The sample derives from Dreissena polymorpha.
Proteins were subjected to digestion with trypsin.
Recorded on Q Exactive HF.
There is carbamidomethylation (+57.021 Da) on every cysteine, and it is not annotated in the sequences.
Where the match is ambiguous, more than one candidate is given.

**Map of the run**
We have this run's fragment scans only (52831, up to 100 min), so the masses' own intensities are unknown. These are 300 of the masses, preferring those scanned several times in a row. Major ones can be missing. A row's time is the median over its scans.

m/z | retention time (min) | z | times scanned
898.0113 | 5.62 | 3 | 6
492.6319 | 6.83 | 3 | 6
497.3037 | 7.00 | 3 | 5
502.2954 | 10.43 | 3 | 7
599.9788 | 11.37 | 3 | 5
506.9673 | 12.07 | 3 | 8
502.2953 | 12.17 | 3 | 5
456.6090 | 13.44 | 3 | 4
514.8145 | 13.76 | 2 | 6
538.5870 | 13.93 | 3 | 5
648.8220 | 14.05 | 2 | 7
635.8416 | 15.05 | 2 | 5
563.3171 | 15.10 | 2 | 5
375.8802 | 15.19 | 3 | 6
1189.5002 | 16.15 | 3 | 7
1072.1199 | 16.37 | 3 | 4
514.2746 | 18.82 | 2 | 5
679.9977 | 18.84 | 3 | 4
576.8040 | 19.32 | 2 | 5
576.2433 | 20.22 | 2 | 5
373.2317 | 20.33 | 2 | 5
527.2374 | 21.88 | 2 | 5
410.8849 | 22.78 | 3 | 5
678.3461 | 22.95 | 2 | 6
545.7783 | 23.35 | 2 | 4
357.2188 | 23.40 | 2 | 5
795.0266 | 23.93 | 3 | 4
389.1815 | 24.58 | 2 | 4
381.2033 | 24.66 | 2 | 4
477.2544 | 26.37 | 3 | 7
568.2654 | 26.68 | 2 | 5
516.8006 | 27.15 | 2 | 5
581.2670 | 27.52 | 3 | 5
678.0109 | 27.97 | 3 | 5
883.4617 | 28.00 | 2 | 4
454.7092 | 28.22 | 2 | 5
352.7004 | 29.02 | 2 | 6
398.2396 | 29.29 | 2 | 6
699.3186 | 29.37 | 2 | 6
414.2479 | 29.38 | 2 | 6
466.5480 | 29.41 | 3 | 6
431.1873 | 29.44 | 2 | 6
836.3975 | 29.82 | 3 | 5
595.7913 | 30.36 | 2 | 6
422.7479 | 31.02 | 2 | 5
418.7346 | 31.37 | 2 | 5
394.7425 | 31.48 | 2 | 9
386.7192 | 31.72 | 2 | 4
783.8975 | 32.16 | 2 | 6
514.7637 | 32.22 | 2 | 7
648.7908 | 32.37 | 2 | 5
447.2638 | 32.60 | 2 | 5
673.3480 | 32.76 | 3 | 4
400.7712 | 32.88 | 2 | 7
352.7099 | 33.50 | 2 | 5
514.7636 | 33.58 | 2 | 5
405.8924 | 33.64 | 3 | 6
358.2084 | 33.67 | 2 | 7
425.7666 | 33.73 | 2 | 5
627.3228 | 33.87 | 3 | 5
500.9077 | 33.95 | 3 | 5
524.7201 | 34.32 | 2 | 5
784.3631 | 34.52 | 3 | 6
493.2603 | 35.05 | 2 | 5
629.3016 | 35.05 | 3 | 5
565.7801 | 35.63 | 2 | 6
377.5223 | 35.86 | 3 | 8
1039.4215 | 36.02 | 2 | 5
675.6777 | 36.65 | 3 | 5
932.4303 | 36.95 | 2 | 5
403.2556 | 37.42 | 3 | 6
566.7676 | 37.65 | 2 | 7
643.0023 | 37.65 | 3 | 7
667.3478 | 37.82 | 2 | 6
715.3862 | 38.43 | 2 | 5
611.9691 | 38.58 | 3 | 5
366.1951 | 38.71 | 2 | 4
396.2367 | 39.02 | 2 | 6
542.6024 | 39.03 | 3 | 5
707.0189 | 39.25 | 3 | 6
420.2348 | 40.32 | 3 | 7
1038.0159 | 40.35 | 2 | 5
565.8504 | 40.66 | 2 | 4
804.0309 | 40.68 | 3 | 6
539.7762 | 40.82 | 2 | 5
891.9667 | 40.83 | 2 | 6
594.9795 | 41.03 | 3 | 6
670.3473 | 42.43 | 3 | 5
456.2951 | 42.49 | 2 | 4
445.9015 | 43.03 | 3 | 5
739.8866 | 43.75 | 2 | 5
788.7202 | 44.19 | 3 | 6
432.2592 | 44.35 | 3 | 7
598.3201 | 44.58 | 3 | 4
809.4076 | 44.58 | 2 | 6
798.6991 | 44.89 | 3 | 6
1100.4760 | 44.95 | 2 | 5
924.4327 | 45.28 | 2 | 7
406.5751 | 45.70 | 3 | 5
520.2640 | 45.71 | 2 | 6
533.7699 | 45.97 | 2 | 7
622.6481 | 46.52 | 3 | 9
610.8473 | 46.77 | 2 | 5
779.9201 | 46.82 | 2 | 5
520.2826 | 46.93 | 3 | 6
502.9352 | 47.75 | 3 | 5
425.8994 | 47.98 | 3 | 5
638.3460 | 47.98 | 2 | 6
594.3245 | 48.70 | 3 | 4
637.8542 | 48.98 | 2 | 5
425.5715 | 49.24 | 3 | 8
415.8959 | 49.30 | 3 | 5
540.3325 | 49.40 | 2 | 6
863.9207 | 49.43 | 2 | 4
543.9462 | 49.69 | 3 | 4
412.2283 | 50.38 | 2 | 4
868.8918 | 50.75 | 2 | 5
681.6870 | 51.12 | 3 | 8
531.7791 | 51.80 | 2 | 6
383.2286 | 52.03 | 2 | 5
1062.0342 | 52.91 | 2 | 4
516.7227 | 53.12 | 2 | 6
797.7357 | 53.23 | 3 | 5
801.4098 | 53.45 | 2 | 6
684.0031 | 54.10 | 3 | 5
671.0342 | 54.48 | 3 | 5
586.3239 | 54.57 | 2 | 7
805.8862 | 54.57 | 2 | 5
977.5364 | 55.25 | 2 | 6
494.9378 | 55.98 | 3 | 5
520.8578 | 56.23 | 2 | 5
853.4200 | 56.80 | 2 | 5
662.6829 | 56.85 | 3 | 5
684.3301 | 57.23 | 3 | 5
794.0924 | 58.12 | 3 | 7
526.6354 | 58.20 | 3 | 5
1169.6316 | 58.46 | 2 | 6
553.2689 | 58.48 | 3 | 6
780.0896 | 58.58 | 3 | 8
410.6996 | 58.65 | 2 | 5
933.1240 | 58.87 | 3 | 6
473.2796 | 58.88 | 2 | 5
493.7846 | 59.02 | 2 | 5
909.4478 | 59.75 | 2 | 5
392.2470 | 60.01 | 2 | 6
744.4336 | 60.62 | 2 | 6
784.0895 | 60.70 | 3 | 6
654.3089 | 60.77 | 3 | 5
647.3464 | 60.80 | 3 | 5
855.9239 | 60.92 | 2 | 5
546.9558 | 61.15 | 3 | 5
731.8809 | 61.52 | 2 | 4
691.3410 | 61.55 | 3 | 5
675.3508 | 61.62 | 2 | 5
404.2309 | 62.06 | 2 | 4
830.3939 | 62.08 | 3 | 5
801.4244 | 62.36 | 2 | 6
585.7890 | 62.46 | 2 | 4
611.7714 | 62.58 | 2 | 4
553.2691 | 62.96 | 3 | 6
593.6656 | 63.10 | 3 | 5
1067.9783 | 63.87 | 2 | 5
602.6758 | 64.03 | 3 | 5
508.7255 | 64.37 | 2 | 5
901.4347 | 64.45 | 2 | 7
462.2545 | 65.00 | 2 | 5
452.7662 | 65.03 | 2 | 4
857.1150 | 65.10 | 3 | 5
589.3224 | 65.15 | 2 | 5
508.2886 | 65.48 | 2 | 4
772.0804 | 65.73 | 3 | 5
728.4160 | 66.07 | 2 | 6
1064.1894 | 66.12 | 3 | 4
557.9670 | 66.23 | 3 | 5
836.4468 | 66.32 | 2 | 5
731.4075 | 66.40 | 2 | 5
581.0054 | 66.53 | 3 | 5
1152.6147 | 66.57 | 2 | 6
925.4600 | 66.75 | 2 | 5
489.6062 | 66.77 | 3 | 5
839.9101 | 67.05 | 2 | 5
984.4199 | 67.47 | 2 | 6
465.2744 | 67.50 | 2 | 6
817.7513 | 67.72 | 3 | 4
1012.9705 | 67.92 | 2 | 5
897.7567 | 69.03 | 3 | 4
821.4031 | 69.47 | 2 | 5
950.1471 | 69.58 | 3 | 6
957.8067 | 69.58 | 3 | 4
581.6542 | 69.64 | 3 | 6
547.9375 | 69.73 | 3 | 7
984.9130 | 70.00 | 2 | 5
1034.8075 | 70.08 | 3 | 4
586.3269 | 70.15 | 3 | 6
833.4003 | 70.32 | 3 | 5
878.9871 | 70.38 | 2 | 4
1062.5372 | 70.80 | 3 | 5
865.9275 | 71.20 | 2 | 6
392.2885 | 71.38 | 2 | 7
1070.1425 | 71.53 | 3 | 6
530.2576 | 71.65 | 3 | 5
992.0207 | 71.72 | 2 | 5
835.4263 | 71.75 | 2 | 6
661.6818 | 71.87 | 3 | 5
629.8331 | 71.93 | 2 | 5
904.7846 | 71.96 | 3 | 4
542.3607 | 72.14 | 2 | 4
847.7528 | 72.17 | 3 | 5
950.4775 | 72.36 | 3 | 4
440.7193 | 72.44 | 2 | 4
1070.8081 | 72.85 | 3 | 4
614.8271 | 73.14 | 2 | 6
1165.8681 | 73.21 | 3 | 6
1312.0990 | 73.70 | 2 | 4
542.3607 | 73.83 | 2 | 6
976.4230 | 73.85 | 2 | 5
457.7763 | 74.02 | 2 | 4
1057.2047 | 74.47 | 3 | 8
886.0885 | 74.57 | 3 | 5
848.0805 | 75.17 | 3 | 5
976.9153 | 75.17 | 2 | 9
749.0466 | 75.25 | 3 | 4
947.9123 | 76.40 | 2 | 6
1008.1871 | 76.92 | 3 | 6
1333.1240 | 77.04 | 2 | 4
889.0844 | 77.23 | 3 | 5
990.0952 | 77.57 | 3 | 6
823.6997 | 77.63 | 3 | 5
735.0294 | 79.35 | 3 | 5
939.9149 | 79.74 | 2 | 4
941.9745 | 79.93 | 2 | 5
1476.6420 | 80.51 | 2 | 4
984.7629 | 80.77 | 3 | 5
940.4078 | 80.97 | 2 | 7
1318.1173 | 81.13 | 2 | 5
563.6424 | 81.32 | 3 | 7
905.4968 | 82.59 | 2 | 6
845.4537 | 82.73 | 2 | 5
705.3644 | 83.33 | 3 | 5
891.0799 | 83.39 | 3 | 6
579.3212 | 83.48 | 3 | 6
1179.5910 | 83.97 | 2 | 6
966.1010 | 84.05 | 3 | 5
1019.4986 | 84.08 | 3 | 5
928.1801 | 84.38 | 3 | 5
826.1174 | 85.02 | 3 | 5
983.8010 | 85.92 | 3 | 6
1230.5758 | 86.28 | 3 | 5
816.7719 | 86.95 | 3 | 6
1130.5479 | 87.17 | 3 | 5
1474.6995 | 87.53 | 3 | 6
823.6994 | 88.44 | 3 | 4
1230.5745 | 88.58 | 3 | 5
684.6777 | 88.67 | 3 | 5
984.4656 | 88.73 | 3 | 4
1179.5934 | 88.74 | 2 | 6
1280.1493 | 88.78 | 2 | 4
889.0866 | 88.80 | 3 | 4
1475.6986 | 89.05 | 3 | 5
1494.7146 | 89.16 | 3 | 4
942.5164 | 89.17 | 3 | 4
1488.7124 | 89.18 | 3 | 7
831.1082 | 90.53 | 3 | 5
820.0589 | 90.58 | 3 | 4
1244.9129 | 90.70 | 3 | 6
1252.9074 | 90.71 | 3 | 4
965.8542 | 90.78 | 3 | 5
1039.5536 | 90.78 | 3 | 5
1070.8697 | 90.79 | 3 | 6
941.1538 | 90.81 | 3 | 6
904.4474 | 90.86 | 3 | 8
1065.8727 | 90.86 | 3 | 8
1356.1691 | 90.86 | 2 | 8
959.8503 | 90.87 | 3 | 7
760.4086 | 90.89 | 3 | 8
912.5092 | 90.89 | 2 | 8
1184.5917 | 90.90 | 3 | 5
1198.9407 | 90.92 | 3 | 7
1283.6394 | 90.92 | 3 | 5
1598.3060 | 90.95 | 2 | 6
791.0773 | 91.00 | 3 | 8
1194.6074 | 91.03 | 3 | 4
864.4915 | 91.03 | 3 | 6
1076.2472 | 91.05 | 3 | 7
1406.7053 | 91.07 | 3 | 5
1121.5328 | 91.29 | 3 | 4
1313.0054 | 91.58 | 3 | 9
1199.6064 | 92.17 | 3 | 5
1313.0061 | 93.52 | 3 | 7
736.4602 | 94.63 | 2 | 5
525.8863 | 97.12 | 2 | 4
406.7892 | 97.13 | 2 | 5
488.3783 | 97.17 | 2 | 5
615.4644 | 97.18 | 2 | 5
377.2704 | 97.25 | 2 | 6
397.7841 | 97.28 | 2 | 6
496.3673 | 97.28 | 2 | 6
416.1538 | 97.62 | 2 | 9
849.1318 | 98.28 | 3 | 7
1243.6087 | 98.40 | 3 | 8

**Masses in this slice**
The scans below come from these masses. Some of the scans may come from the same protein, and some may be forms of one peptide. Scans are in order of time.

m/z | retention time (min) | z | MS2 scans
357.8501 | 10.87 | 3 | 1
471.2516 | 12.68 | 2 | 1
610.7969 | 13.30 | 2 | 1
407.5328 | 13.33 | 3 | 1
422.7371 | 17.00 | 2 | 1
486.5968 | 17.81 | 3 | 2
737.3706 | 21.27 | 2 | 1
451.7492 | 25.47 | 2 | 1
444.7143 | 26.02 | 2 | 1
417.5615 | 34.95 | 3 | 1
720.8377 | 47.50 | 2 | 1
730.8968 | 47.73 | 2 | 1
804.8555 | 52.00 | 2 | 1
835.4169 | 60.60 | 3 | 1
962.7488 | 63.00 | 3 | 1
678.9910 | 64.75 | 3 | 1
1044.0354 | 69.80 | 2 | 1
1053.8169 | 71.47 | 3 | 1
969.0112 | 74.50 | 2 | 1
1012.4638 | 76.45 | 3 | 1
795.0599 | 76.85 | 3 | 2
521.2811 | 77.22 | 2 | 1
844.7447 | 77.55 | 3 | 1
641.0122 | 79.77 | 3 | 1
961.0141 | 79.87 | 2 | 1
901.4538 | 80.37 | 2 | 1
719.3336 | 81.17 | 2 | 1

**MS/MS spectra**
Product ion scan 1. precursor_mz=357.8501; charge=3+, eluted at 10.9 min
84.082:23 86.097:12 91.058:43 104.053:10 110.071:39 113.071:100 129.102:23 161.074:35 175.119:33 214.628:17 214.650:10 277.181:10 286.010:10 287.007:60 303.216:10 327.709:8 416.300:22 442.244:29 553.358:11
Ions assigned:
| m/z | ion |
|---|---|
| 175.119 | y1 |
| 303.216 | y2 |
| 416.300 | y3 |
| 553.358 | y4 |
| 277.181 | y4^2 |
| 327.709 | y5^2 |
| 442.244 | y7^2 |
| 161.074 | a2 |
| 84.082 | imm. K-17 |
| 86.097 | imm. L/I |
| 104.053 | imm. M |
| 110.071 | imm. H |
Suggested sequence: GMDNTHLKR (confident, 99%)
Protein: Electron transfer flavoprotein-ubiquinone oxidoreductase (DPMN_116365, A0A9D4KPP5)

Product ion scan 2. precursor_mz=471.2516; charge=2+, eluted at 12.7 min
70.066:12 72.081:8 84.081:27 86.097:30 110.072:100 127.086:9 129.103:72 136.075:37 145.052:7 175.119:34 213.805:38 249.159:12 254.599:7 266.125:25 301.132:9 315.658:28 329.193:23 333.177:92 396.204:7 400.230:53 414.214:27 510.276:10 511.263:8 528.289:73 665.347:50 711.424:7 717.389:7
Ions assigned:
| m/z | ion |
|---|---|
| 175.119 | y1 |
| 329.193 | y3 |
| 400.230 | y4 |
| 528.289 | y5 |
| 665.347 | y6 |
| 333.177 | y6^2 |
| 414.214 | b3 |
| 511.263 | y5-17 |
| 396.204 | b3-18 |
| 249.159 | a2 |
| 266.125 | int. HQ |
| 301.132 | int. YH |
| 70.066 | imm. P |
| 86.097 | imm. L/I |
| 110.072 | imm. H |
| 136.075 | imm. Y |
Suggested sequence: LYHQAPGR (confident, 99%)
Protein: Uncharacterized protein (DPMN_088750, A0A9D4QWS8)

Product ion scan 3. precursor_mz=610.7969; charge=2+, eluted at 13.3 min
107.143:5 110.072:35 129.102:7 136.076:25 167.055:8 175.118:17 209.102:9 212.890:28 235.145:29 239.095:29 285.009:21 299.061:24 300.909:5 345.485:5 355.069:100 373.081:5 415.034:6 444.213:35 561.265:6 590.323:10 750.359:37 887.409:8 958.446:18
Ions assigned:
| m/z | ion |
|---|---|
| 175.118 | y1 |
| 590.323 | y5 |
| 750.359 | y6 |
| 887.409 | y7 |
| 444.213 | y7^2 |
| 958.446 | y8 |
| 561.265 | y9^2 |
| 235.145 | a2 |
| 209.102 | int. AH |
| 110.072 | imm. H |
| 136.076 | imm. Y |
Suggested sequence: VYAHCTNTVR (confident, 99%)
Protein: Heparanase (DPMN_166276, A0A9D4EYP1)

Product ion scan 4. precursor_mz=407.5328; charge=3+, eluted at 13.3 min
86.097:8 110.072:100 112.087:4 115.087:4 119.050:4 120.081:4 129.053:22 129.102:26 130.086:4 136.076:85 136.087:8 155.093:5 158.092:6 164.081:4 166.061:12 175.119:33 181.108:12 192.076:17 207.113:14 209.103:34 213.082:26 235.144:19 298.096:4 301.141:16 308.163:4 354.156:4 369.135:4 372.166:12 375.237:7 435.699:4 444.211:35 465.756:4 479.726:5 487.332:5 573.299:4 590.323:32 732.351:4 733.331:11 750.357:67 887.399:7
Same neutral mass as scan 3, at another charge and at about the same time. Shared peaks include that scan's y1, y5, y6 and y7^2.
Ions assigned:
| m/z | ion |
|---|---|
| 175.119 | y1 |
| 375.237 | y3 |
| 590.323 | y5 |
| 750.357 | y6 |
| 444.211 | y7^2 |
| 479.726 | y8^2 |
| 158.092 | y1-17 |
| 573.299 | y5-17 |
| 732.351 | y6-18 |
| 733.331 | y6-17 |
| 435.699 | y7-17^2 |
| 235.144 | a2 |
| 181.108 | int. AH-28 |
| 209.103 | int. AH |
| 298.096 | int. HC |
| 369.135 | int. AHC |
| 372.166 | int. YAH |
| 110.072 | imm. H |
| 112.087 | imm. R-17 |
| 136.076 | imm. Y |
Suggested sequence: VYAHCTNTVR (confident, 99%)
Protein: Heparanase (DPMN_166276, A0A9D4EYP1)

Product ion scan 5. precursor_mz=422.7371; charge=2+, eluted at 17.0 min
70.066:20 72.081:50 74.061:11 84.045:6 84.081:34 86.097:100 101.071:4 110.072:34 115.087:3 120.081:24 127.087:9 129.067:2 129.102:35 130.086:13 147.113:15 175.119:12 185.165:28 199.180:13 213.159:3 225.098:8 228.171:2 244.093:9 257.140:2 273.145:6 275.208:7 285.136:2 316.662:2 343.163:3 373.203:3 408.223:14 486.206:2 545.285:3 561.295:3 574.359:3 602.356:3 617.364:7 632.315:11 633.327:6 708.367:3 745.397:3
Ions assigned:
| m/z | ion |
|---|---|
| 147.113 | y1 |
| 408.223 | y4 |
| 545.285 | y5 |
| 273.145 | y5^2 |
| 632.315 | y6 |
| 316.662 | y6^2 |
| 745.397 | y7 |
| 373.203 | y7^2 |
| 213.159 | b2 |
| 129.102 | y1-18 |
| 130.086 | y1-17 |
| 185.165 | a2 |
| 225.098 | int. SH |
| 72.081 | imm. V |
| 84.081 | imm. K-17 |
| 86.097 | imm. L/I |
| 110.072 | imm. H |
| 120.081 | imm. F |
Suggested sequence: VLSHGGFK (confident, 98%)
Protein: DZF domain-containing protein (DPMN_130003, A0A9D4H274)

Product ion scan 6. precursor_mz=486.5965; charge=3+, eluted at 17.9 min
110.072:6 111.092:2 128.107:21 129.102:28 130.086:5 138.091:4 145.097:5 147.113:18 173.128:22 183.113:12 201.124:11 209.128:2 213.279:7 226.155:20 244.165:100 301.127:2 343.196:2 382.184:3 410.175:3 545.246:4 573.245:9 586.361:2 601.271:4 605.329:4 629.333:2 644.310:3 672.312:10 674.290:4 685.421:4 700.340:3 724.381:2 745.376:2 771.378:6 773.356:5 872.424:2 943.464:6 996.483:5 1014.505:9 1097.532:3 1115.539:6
Ions assigned: no assignments
Suggested sequence: unknown

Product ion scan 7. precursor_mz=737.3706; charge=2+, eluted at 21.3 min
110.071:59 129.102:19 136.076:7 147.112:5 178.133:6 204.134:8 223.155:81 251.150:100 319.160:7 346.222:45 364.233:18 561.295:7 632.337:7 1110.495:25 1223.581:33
Ions assigned:
| m/z | ion |
|---|---|
| 147.112 | y1 |
| 204.134 | y2 |
| 319.160 | y3 |
| 561.295 | y5 |
| 632.337 | y6 |
| 1110.495 | y10 |
| 1223.581 | y11 |
| 251.150 | b2 |
| 364.233 | b3 |
| 129.102 | y1-18 |
| 346.222 | b3-18 |
| 223.155 | a2 |
| 110.071 | imm. H |
| 136.076 | imm. Y |
Suggested sequence: HLIYEADANKDGK (confident, 99%)
Protein: Reticulocalbin-3 (DPMN_033886, A0A9D4M4L9)

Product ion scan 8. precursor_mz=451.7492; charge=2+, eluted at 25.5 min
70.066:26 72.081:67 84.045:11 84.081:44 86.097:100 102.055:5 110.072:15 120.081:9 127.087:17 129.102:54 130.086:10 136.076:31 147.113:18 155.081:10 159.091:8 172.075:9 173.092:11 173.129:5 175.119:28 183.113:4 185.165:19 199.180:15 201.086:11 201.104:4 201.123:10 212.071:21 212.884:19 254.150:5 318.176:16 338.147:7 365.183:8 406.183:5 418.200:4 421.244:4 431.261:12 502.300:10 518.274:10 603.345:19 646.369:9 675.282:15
Ions assigned:
| m/z | ion |
|---|---|
| 147.113 | y1 |
| 318.176 | y3 |
| 431.261 | y4 |
| 502.300 | y5 |
| 603.345 | y6 |
| 201.086 | b2 |
| 129.102 | y1-18 |
| 130.086 | y1-17 |
| 102.055 | a1 |
| 173.092 | a2 |
| 72.081 | imm. V |
| 84.045 | imm. E-18 |
| 84.081 | imm. K-17 |
| 86.097 | imm. L/I |
Suggested sequence: EAVTALGNK (confident, 99%)
Protein: DZF domain-containing protein (DPMN_130003, A0A9D4H274)

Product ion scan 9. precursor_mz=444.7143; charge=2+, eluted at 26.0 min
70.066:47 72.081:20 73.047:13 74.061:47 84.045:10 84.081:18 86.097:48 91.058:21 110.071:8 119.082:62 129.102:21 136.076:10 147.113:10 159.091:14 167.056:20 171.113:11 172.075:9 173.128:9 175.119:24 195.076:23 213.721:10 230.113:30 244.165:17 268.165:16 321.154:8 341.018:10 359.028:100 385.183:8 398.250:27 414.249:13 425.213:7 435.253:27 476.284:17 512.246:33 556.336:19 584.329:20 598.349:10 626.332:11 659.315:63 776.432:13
Ions assigned:
| m/z | ion |
|---|---|
| 175.119 | y1 |
| 425.213 | y3 |
| 512.246 | y4 |
| 659.315 | y5 |
| 230.113 | b2 |
| 321.154 | y2-17 |
| 385.183 | y6-18^2 |
| 74.061 | a1 |
| 84.045 | imm. Q-17 |
| 136.076 | imm. Y |
Suggested sequence: TQFSSYR (fairly confident, 95%)
Protein: Reticulocalbin-3 (DPMN_033886, A0A9D4M4L9)

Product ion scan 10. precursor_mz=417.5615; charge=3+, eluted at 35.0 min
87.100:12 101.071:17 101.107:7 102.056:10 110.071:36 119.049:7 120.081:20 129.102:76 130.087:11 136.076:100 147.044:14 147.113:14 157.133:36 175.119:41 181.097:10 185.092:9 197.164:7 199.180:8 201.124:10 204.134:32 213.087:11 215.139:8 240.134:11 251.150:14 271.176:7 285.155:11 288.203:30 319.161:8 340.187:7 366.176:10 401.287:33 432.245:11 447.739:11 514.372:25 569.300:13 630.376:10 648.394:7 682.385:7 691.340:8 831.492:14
Ions assigned:
| m/z | ion |
|---|---|
| 147.113 | y1 |
| 204.134 | y2 |
| 319.161 | y3 |
| 432.245 | y4 |
| 447.739 | y8^2 |
| 569.300 | b5 |
| 285.155 | b5^2 |
| 682.385 | b6 |
| 129.102 | y1-18 |
| 130.087 | y1-17 |
| 340.187 | b3-17 |
| 101.107 | a1 |
| 366.176 | int. DLH |
| 691.340 | int. PDLHLD |
| 110.071 | imm. H |
Suggested sequence: KLDPDLHLDGK (confident, 99%)
Protein: DZF domain-containing protein (DPMN_130003, A0A9D4H274)

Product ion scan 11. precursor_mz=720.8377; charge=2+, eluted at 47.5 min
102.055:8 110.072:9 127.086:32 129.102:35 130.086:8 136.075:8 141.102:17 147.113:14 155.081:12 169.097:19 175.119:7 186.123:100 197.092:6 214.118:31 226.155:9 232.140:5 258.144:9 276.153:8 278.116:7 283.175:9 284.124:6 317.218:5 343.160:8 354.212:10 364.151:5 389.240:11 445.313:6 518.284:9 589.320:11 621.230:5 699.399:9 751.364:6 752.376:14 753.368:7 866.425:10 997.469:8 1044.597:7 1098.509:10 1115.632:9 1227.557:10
Ions assigned:
| m/z | ion |
|---|---|
| 147.113 | y1 |
| 276.153 | y2 |
| 389.240 | y3 |
| 518.284 | y4 |
| 589.320 | y5 |
| 752.376 | y6 |
| 866.425 | y7 |
| 997.469 | y8 |
| 1098.509 | y9 |
| 1227.557 | y10 |
| 214.118 | b2 |
| 343.160 | b3 |
| 129.102 | y1-18 |
| 130.086 | y1-17 |
| 258.144 | y2-18 |
| 197.092 | b2-17 |
| 186.123 | a2 |
| 278.116 | int. NY |
| 364.151 | int. YAE |
| 102.055 | imm. E |
| 136.075 | imm. Y |
Suggested sequence: NVETMNYAEIEK (confident, 99%)
Protein: Dihydrolipoyllysine-residue succinyltransferase component of 2-oxoglutarate dehydrogenase complex, mitochondrial (DPMN_101285, A0A9D4R9Y1)

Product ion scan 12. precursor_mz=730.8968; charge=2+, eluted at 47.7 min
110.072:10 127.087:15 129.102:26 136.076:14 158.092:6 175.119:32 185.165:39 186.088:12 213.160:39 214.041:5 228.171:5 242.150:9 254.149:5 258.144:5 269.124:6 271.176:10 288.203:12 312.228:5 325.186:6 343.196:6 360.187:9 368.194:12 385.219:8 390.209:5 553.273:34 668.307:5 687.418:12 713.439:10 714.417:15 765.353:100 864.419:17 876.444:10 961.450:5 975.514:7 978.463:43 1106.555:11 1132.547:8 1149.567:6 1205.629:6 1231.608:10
Ions assigned:
| m/z | ion |
|---|---|
| 175.119 | y1 |
| 390.209 | y4 |
| 553.273 | y5 |
| 765.353 | y7 |
| 864.419 | y8 |
| 978.463 | y9 |
| 1149.567 | y10 |
| 213.160 | b2 |
| 312.228 | b3 |
| 158.092 | y1-17 |
| 1132.547 | y10-17 |
| 1231.608 | y11-17 |
| 185.165 | a2 |
| 271.176 | int. VK[Carbamyl] |
| 385.219 | int. VK[Carbamyl]N |
| 136.076 | imm. Y |
Suggested sequence: VIVK[Carbamyl]NVPDYSAGR (fairly confident, 90%)
Protein: Signal peptidase complex subunit 3 (DPMN_116223, A0A9D4KNK7)

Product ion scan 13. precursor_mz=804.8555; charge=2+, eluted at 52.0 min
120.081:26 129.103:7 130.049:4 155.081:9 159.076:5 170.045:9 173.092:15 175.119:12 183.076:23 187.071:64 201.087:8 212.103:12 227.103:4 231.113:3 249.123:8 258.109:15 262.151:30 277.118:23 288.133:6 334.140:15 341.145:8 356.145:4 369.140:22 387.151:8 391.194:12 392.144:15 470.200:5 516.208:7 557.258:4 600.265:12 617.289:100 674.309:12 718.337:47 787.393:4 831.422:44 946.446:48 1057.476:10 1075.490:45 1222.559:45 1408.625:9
Ions assigned:
| m/z | ion |
|---|---|
| 175.119 | y1 |
| 262.151 | y2 |
| 391.194 | y3 |
| 617.289 | y5 |
| 718.337 | y6 |
| 831.422 | y7 |
| 946.446 | y8 |
| 1075.490 | y9 |
| 1222.559 | y10 |
| 1408.625 | y12 |
| 201.087 | b2 |
| 258.109 | b3 |
| 387.151 | b4 |
| 600.265 | y5-17 |
| 1057.476 | y9-18 |
| 183.076 | b2-18 |
| 369.140 | b4-18 |
| 516.208 | b5-18 |
| 173.092 | a2 |
| 159.076 | int. GE-28 |
| 187.071 | int. GE |
| 227.103 | int. PE |
| 249.123 | int. EF-28 |
| 277.118 | int. EF |
| 334.140 | int. GEF |
| 356.145 | int. PEE |
| 392.144 | int. FED |
| 120.081 | imm. F |
Suggested sequence: EAGEFEDLTPEESR (confident, 99%)
Protein: Reticulocalbin-3 (DPMN_033886, A0A9D4M4L9)

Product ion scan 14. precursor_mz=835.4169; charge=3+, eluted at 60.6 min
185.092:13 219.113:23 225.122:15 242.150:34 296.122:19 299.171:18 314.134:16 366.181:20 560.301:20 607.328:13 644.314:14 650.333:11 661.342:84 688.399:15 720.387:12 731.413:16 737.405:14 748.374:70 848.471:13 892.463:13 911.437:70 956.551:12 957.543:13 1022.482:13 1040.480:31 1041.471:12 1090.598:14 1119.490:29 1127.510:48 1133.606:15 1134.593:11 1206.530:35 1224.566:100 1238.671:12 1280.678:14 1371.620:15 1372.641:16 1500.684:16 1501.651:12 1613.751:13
Ions assigned:
| m/z | ion |
|---|---|
| 661.342 | y5 |
| 748.374 | y6 |
| 911.437 | y7 |
| 1040.480 | y8 |
| 1127.510 | y9 |
| 1224.566 | y10 |
| 1371.620 | y11 |
| 1500.684 | y12 |
| 1613.751 | y13 |
| 242.150 | b2 |
| 299.171 | b3 |
| 1133.606 | b10 |
| 1280.678 | b11 |
| 644.314 | y5-17 |
| 366.181 | y6-17^2 |
| 225.122 | b2-17 |
| 185.092 | int. PS |
| 296.122 | int. PSE-18 |
| 314.134 | int. PSE |
Suggested sequence: IQGVGQHK[Carbamyl]IEFPSEYSPNRFQ (fairly confident, 90%)
Protein: Signal peptidase complex subunit 3 (DPMN_116223, A0A9D4KNK7)

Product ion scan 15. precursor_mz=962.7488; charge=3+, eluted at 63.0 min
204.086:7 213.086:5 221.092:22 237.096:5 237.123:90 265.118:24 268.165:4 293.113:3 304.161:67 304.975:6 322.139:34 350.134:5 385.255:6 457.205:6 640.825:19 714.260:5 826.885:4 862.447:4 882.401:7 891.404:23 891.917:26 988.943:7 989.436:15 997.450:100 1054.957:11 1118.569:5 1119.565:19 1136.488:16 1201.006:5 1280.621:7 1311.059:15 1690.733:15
Ions assigned:
| m/z | ion |
|---|---|
| 304.161 | y2 |
| 1280.621 | y10 |
| 640.825 | y10^2 |
| 826.885 | y13^2 |
| 891.404 | y14^2 |
| 997.450 | y16^2 |
| 1054.957 | y17^2 |
| 1136.488 | y18^2 |
| 1201.006 | y19^2 |
| 1311.059 | y21^2 |
| 265.118 | b2 |
| 322.139 | b3 |
| 882.401 | y14-18^2 |
| 988.943 | y16-17^2 |
| 237.123 | a2 |
| 213.086 | int. DP |
| 221.092 | int. YG |
| 293.113 | int. YE |
| 350.134 | int. GYE |
| 714.260 | int. PDEEQD |
| 989.436 | y16-17^2 M+1 |
Suggested sequence: TYGYEYDPDEEQDFAEMVKRDER selected as M+1 (fairly confident, 90%)
Protein: Reticulocalbin-3 (DPMN_033886, A0A9D4M4L9)

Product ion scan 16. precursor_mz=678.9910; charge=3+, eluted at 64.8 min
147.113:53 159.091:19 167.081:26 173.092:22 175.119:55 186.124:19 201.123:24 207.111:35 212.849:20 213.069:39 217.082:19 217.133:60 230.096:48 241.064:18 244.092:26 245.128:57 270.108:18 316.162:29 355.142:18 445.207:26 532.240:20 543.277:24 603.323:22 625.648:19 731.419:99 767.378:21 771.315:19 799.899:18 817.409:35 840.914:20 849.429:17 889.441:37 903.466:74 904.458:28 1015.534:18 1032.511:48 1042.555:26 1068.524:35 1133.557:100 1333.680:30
Ions assigned:
| m/z | ion |
|---|---|
| 147.113 | y1 |
| 731.419 | y5 |
| 903.466 | y7 |
| 1032.511 | y8 |
| 1133.557 | y9 |
| 1333.680 | y11 |
| 767.378 | y13^2 |
| 840.914 | y14^2 |
| 889.441 | y15^2 |
| 625.648 | y16^3 |
| 355.142 | b3 |
| 445.207 | y3-17 |
| 771.315 | b7-18 |
| 230.096 | a2 |
| 201.123 | int. SI |
| 217.082 | int. ES |
| 217.133 | int. PF-28 |
| 245.128 | int. PF |
| 532.240 | int. PFAES |
| 159.091 | imm. W |
Suggested sequence: CPPFAESITEGDIRWEK (confident, 99%)
Protein: Dihydrolipoyllysine-residue succinyltransferase component of 2-oxoglutarate dehydrogenase complex, mitochondrial (DPMN_101285, A0A9D4R9Y1)

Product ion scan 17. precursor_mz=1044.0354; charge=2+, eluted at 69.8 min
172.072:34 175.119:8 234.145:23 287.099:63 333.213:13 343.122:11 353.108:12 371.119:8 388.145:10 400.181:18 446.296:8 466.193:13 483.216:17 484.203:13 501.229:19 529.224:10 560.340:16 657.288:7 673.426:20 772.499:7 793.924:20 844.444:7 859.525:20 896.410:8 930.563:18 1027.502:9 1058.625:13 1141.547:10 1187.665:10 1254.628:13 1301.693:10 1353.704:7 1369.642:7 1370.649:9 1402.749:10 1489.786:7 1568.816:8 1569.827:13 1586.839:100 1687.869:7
Ions assigned:
| m/z | ion |
|---|---|
| 234.145 | y2 |
| 333.213 | y3 |
| 446.296 | y4 |
| 560.340 | y5 |
| 673.426 | y6 |
| 772.499 | y7 |
| 859.525 | y8 |
| 930.563 | y9 |
| 1058.625 | y10 |
| 1187.665 | y11 |
| 1301.693 | y12 |
| 1402.749 | y13 |
| 1489.786 | y14 |
| 1586.839 | y15 |
| 793.924 | y15^2 |
| 1687.869 | y16 |
| 844.444 | y16^2 |
| 172.072 | b2 |
| 287.099 | b3 |
| 400.181 | b4 |
| 501.229 | b5 |
| 1568.816 | y15-18 |
| 1569.827 | y15-17 |
| 483.216 | b5-18 |
| 484.203 | b5-17 |
| 529.224 | int. PSTNE |
| 657.288 | int. PSTNEQ |
Suggested sequence: NGDLTPSTNEQASVLNLVSK (confident, 99%)
Protein: DZF domain-containing protein (DPMN_130003, A0A9D4H274)

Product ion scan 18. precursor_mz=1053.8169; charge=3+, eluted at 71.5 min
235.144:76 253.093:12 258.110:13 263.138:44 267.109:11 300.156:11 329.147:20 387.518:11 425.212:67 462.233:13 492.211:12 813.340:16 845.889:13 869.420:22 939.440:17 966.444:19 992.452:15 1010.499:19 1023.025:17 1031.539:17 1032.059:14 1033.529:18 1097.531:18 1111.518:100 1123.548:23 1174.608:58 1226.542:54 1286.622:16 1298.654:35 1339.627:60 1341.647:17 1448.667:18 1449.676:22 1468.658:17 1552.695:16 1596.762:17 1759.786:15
Ions assigned:
| m/z | ion |
|---|---|
| 425.212 | y3 |
| 813.340 | y6 |
| 1111.518 | y10 |
| 1226.542 | y11 |
| 1339.627 | y12 |
| 1468.658 | y13 |
| 263.138 | b2 |
| 992.452 | b8 |
| 1552.695 | b12 |
| 966.444 | b15^2 |
| 235.144 | a2 |
| 253.093 | int. DH |
| 267.109 | int. HE |
Suggested sequence: YVLEDTDRMWKDHELDGGALSWDSYR selected as M+2 (fairly confident, 90%)
Protein: Reticulocalbin-3 (DPMN_033886, A0A9D4M4L9)

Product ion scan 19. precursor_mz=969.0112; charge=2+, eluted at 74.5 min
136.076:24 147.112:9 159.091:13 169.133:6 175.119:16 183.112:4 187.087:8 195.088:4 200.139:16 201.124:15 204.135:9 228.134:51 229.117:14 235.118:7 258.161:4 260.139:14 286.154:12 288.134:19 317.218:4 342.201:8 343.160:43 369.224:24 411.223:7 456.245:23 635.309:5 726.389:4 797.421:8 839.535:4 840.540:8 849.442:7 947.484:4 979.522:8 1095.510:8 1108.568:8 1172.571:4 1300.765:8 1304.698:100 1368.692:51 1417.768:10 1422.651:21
Ions assigned:
| m/z | ion |
|---|---|
| 175.119 | y1 |
| 369.224 | y3 |
| 726.389 | y6 |
| 797.421 | y7 |
| 1172.571 | y10 |
| 1368.692 | y12 |
| 228.134 | b2 |
| 343.160 | b3 |
| 456.245 | b4 |
| 1108.568 | y10-64 |
| 1304.698 | y12-64 |
| 200.139 | a2 |
| 342.201 | int. LDL |
Suggested sequence: NLDLLPVEM[Oxidation]VAQQTPPR (confident, 99%)
Protein: Sulfotransferase domain-containing protein (DPMN_154542, A0A9D4J975)

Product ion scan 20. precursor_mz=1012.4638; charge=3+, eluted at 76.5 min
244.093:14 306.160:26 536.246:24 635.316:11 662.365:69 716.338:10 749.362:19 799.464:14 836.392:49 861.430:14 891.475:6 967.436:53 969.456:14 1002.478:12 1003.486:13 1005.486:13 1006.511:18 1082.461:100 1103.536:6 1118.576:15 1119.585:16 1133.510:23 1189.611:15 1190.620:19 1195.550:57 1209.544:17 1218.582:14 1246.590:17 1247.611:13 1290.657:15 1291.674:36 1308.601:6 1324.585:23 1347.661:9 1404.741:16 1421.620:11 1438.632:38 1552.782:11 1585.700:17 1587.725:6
Ions assigned:
| m/z | ion |
|---|---|
| 306.160 | y2 |
| 536.246 | y4 |
| 635.316 | y5 |
| 749.362 | y6 |
| 836.392 | y7 |
| 967.436 | y8 |
| 1082.461 | y9 |
| 1195.550 | y10 |
| 1324.585 | y11 |
| 1438.632 | y12 |
| 1585.700 | y13 |
| 1002.478 | b9 |
| 1133.510 | b10 |
| 1246.590 | b11 |
| 1347.661 | b12 |
| 1421.620 | y12-17 |
| 716.338 | b13-17^2 |
| 244.093 | int. NE |
| 1003.486 | b9 M+1 |
Suggested sequence: LKDAQNTCAMLTTFNEIDMSNVTEMR selected as M+2 (confident, 99%)
Protein: Dihydrolipoyllysine-residue succinyltransferase component of 2-oxoglutarate dehydrogenase complex, mitochondrial (DPMN_101285, A0A9D4R9Y1)

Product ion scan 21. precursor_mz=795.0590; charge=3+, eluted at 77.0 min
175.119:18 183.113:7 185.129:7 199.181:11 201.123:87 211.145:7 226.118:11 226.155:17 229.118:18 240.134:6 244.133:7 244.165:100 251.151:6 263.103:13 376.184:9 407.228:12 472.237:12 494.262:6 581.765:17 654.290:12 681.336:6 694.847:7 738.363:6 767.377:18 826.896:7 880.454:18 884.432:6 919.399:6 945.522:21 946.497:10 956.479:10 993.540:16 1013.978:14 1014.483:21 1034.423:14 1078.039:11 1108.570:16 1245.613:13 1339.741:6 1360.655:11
Ions assigned:
| m/z | ion |
|---|---|
| 244.165 | y2 |
| 407.228 | y3 |
| 494.262 | y4 |
| 654.290 | y5 |
| 767.377 | y6 |
| 880.454 | y7 |
| 993.540 | y8 |
| 1108.570 | y9 |
| 1245.613 | y10 |
| 1360.655 | y11 |
| 956.479 | y15^2 |
| 1013.978 | y16^2 |
| 1078.039 | y17^2 |
| 229.118 | b2 |
| 472.237 | b4 |
| 226.155 | y2-18 |
| 201.123 | a2 |
| 263.103 | int. DF |
| 376.184 | int. DFL |
| 1014.483 | y16^2 M+1 |
Suggested sequence: DIKDFLYQDHDILLCSYPK (confident, 99%)
Protein: Sulfotransferase domain-containing protein (DPMN_154542, A0A9D4J975)

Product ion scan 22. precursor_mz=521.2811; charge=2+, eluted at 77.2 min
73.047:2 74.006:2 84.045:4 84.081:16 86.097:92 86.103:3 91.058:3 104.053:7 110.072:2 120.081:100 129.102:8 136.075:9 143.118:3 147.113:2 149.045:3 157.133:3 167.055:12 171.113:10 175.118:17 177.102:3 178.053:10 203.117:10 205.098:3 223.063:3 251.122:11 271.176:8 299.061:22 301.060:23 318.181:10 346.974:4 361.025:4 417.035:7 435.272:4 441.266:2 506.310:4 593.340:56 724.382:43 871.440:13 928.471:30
Ions assigned:
| m/z | ion |
|---|---|
| 175.118 | y1 |
| 435.272 | y3 |
| 506.310 | y4 |
| 593.340 | y5 |
| 724.382 | y6 |
| 928.471 | y8 |
| 171.113 | b2 |
| 318.181 | b3 |
| 271.176 | y2-17 |
| 143.118 | a2 |
| 177.102 | int. GF-28 |
| 205.098 | int. GF |
| 86.097 | imm. L/I |
| 104.053 | imm. M |
| 120.081 | imm. F |
Suggested sequence: LGFMSAFIR (confident, 99%)
Protein: Dihydrolipoyllysine-residue succinyltransferase component of 2-oxoglutarate dehydrogenase complex, mitochondrial (DPMN_101285, A0A9D4R9Y1)

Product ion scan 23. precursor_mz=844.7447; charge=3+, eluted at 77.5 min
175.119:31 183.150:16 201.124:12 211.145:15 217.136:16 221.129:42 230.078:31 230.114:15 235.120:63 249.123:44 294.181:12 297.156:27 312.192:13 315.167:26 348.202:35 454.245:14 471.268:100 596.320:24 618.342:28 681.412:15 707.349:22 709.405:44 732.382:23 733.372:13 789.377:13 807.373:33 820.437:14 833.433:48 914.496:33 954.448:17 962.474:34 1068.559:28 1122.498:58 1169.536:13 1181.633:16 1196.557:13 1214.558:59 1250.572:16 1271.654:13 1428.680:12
Ions assigned:
| m/z | ion |
|---|---|
| 175.119 | y1 |
| 471.268 | y4 |
| 618.342 | y5 |
| 732.382 | y6 |
| 833.433 | y7 |
| 962.474 | y8 |
| 1122.498 | y9 |
| 1250.572 | y10 |
| 249.123 | b2 |
| 596.320 | b5 |
| 709.405 | b6 |
| 1068.559 | b9 |
| 1181.633 | b10 |
| 454.245 | y4-17 |
| 221.129 | a2 |
| 681.412 | a6 |
| 183.150 | int. IP-28 |
| 211.145 | int. IP |
| 230.114 | int. TQ |
| 235.120 | int. PH |
| 297.156 | int. PQA |
| 348.202 | int. IPH |
| 707.349 | int. PHIPFD |
Suggested sequence: TFIPHIPFDITQCETNFPQAR (fairly confident, 90%)
Protein: DZF domain-containing protein (DPMN_130003, A0A9D4H274)

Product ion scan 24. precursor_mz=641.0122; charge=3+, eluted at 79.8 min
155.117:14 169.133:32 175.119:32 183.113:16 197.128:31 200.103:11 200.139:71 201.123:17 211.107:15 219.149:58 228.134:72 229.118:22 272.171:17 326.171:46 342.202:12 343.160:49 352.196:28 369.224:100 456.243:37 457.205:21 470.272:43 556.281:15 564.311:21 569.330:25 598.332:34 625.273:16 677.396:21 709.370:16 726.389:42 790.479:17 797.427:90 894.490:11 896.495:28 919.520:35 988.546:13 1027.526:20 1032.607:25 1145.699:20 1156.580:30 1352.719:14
Relative to scan 19, this peptide measures about 15.99 Da lighter. Recurring here: scan 19's b2, b3, b4, y1, y3, y6 and y7. Shifted by that mass: that scan's y10 to 1156.580.
Ions assigned:
| m/z | ion |
|---|---|
| 175.119 | y1 |
| 272.171 | y2 |
| 369.224 | y3 |
| 470.272 | y4 |
| 598.332 | y5 |
| 726.389 | y6 |
| 797.427 | y7 |
| 896.495 | y8 |
| 1027.526 | y9 |
| 1156.580 | y10 |
| 228.134 | b2 |
| 343.160 | b3 |
| 456.243 | b4 |
| 569.330 | b5 |
| 894.490 | b8 |
| 352.196 | y3-17 |
| 709.370 | y6-17 |
| 211.107 | b2-17 |
| 200.139 | a2 |
| 169.133 | int. PV-28 |
| 197.128 | int. PV |
| 200.103 | int. AQ |
| 201.123 | int. LD-28 |
| 229.118 | int. LD |
| 326.171 | int. PVE |
| 342.202 | int. LDL |
| 556.281 | int. PVEMV |
Suggested sequence: NLDLLPVEMVAQQTPPR (confident, 99%)
Protein: Sulfotransferase domain-containing protein (DPMN_154542, A0A9D4J975)

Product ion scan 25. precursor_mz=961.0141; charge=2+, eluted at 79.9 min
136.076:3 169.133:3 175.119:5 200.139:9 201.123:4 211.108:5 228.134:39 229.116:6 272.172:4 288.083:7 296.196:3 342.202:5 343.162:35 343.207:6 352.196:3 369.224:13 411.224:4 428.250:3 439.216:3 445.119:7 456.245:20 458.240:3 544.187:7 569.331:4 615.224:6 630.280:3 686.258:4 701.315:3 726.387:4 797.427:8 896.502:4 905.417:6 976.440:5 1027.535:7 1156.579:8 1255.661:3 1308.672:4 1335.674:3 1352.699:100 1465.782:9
The same neutral mass as scan 24, in a different charge state and at about the same time. Shared peaks include that scan's y1, y2, y3, y6, y7, y8, y9 and y10.
Ions assigned:
| m/z | ion |
|---|---|
| 175.119 | y1 |
| 272.172 | y2 |
| 369.224 | y3 |
| 726.387 | y6 |
| 797.427 | y7 |
| 896.502 | y8 |
| 1027.535 | y9 |
| 1156.579 | y10 |
| 1352.699 | y12 |
| 1465.782 | y13 |
| 228.134 | b2 |
| 343.162 | b3 |
| 456.245 | b4 |
| 569.331 | b5 |
| 352.196 | y3-17 |
| 1335.674 | y12-17 |
| 211.108 | b2-17 |
| 439.216 | b4-17 |
| 200.139 | a2 |
| 428.250 | a4 |
| 342.202 | int. LDL |
Suggested sequence: NLDLLPVEMVAQQTPPR (confident, 99%)
Protein: Sulfotransferase domain-containing protein (DPMN_154542, A0A9D4J975)

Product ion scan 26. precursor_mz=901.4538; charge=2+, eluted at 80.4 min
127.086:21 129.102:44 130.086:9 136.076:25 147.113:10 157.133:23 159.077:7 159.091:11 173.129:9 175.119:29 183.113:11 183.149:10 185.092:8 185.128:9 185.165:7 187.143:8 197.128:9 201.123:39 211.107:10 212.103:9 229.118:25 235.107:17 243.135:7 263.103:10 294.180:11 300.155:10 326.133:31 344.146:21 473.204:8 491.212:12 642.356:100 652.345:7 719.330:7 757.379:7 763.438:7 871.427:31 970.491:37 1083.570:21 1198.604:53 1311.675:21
Ions assigned:
| m/z | ion |
|---|---|
| 175.119 | y1 |
| 642.356 | y5 |
| 757.379 | y6 |
| 871.427 | y7 |
| 970.491 | y8 |
| 1083.570 | y9 |
| 1198.604 | y10 |
| 1311.675 | y11 |
| 229.118 | b2 |
| 344.146 | b3 |
| 491.212 | b4 |
| 719.330 | b6 |
| 211.107 | b2-18 |
| 326.133 | b3-18 |
| 473.204 | b4-18 |
| 201.123 | a2 |
| 235.107 | int. DF-28 |
| 263.103 | int. DF |
Suggested sequence: EVDFIDIVNDPIQER (confident, 99%)
Protein: Phosphatidylinositol transfer protein N-terminal domain-containing protein (DPMN_026576, A0A9D4LRX1)

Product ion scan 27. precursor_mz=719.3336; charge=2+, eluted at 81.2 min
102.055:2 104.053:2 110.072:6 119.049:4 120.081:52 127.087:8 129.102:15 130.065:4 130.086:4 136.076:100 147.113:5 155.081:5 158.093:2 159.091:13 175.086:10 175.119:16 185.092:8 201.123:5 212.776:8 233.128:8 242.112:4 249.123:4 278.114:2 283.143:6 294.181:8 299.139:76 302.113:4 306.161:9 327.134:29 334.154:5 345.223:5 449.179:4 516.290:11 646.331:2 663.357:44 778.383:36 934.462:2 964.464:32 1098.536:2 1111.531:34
Ions assigned:
| m/z | ion |
|---|---|
| 175.119 | y1 |
| 345.223 | y3 |
| 516.290 | y5 |
| 663.357 | y6 |
| 778.383 | y7 |
| 964.464 | y8 |
| 1111.531 | y9 |
| 327.134 | b2 |
| 158.093 | y1-17 |
| 646.331 | y6-17 |
| 299.139 | a2 |
| 302.113 | int. WD |
| 306.161 | int. FW-28 |
| 334.154 | int. FW |
| 449.179 | int. FWD |
| 120.081 | imm. F |
| 136.076 | imm. Y |
| 159.091 | imm. W |
Suggested sequence: YYFWDFGNGLR (confident, 99%)
Protein: Signal peptidase complex subunit 3 (DPMN_116223, A0A9D4KNK7)

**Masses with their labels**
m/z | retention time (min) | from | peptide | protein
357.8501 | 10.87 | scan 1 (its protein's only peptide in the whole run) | GMDNTHLKR | Electron transfer flavoprotein-ubiquinone oxidoreductase (A0A9D4KPP5) (rests on one peptide)
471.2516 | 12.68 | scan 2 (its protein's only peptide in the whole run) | LYHQAPGR | Uncharacterized protein (A0A9D4QWS8) (rests on one peptide)
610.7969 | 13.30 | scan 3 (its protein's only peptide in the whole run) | VYAHCTNTVR | Heparanase (A0A9D4EYP1) (rests on one peptide)
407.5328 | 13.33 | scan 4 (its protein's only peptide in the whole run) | VYAHCTNTVR | Heparanase (A0A9D4EYP1) (rests on one peptide)
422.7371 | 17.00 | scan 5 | VLSHGGFK | DZF domain-containing protein (A0A9D4H274)
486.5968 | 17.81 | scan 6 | unknown | -
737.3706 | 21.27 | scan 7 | HLIYEADANKDGK | Reticulocalbin-3 (A0A9D4M4L9)
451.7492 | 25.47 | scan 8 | EAVTALGNK | DZF domain-containing protein (A0A9D4H274)
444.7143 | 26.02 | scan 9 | TQFSSYR | Reticulocalbin-3 (A0A9D4M4L9)
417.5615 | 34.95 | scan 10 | KLDPDLHLDGK | DZF domain-containing protein (A0A9D4H274)
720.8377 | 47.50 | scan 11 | NVETMNYAEIEK | Dihydrolipoyllysine-residue succinyltransferase component of 2-oxoglutarate dehydrogenase complex, mitochondrial (A0A9D4R9Y1)
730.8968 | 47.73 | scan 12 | VIVK[Carbamyl]NVPDYSAGR | Signal peptidase complex subunit 3 (A0A9D4KNK7)
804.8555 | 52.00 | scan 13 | EAGEFEDLTPEESR | Reticulocalbin-3 (A0A9D4M4L9)
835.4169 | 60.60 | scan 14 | IQGVGQHK[Carbamyl]IEFPSEYSPNRFQ | Signal peptidase complex subunit 3 (A0A9D4KNK7)
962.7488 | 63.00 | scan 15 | TYGYEYDPDEEQDFAEMVKRDER selected as M+1 | Reticulocalbin-3 (A0A9D4M4L9)
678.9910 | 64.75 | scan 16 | CPPFAESITEGDIRWEK | Dihydrolipoyllysine-residue succinyltransferase component of 2-oxoglutarate dehydrogenase complex, mitochondrial (A0A9D4R9Y1)
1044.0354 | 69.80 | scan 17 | NGDLTPSTNEQASVLNLVSK | DZF domain-containing protein (A0A9D4H274)
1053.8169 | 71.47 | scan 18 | YVLEDTDRMWKDHELDGGALSWDSYR selected as M+2 | Reticulocalbin-3 (A0A9D4M4L9)
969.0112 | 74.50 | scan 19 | NLDLLPVEM[Oxidation]VAQQTPPR | Sulfotransferase domain-containing protein (A0A9D4J975)
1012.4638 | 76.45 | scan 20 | LKDAQNTCAMLTTFNEIDMSNVTEMR selected as M+2 | Dihydrolipoyllysine-residue succinyltransferase component of 2-oxoglutarate dehydrogenase complex, mitochondrial (A0A9D4R9Y1)
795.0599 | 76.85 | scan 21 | DIKDFLYQDHDILLCSYPK | Sulfotransferase domain-containing protein (A0A9D4J975)
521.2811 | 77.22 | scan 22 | LGFMSAFIR | Dihydrolipoyllysine-residue succinyltransferase component of 2-oxoglutarate dehydrogenase complex, mitochondrial (A0A9D4R9Y1)
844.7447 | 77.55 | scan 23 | TFIPHIPFDITQCETNFPQAR | DZF domain-containing protein (A0A9D4H274)
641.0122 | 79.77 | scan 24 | NLDLLPVEMVAQQTPPR | Sulfotransferase domain-containing protein (A0A9D4J975)
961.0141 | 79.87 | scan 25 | NLDLLPVEMVAQQTPPR | Sulfotransferase domain-containing protein (A0A9D4J975)
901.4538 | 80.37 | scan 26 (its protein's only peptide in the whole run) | EVDFIDIVNDPIQER | Phosphatidylinositol transfer protein N-terminal domain-containing protein (A0A9D4LRX1) (rests on one peptide)
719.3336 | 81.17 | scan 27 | YYFWDFGNGLR | Signal peptidase complex subunit 3 (A0A9D4KNK7)

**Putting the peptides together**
- Scans 5, 8, 10, 17 and 23: 5 peptides of DZF domain-containing protein (DPMN_130003, A0A9D4H274). These scans cover residues 51-71, 87-106, 160-168, 219-229 and 353-360 of its 413 residues.
- Scans 7, 9, 13, 15 and 18: 5 peptides of Reticulocalbin-3 (DPMN_033886, A0A9D4M4L9). These scans cover residues 60-73, 107-132, 135-157, 233-239 and 270-282 of its 313 residues.
- Scans 11, 16, 20 and 22: 4 peptides of Dihydrolipoyllysine-residue succinyltransferase component of 2-oxoglutarate dehydrogenase complex, mitochondrial (DPMN_101285, A0A9D4R9Y1). These scans cover residues 84-100, 259-284, 299-307 and 353-364 of its 472 residues.
- Scans 12, 14 and 27: 3 peptides of Signal peptidase complex subunit 3 (DPMN_116223, A0A9D4KNK7). These scans cover residues 46-58, 141-151 and 174-194 of its 194 residues.
- Scans 19, 21, 24 and 25: 2 peptides of Sulfotransferase domain-containing protein (DPMN_154542, A0A9D4J975). These scans cover residues 41-59 and 88-104 of its 286 residues.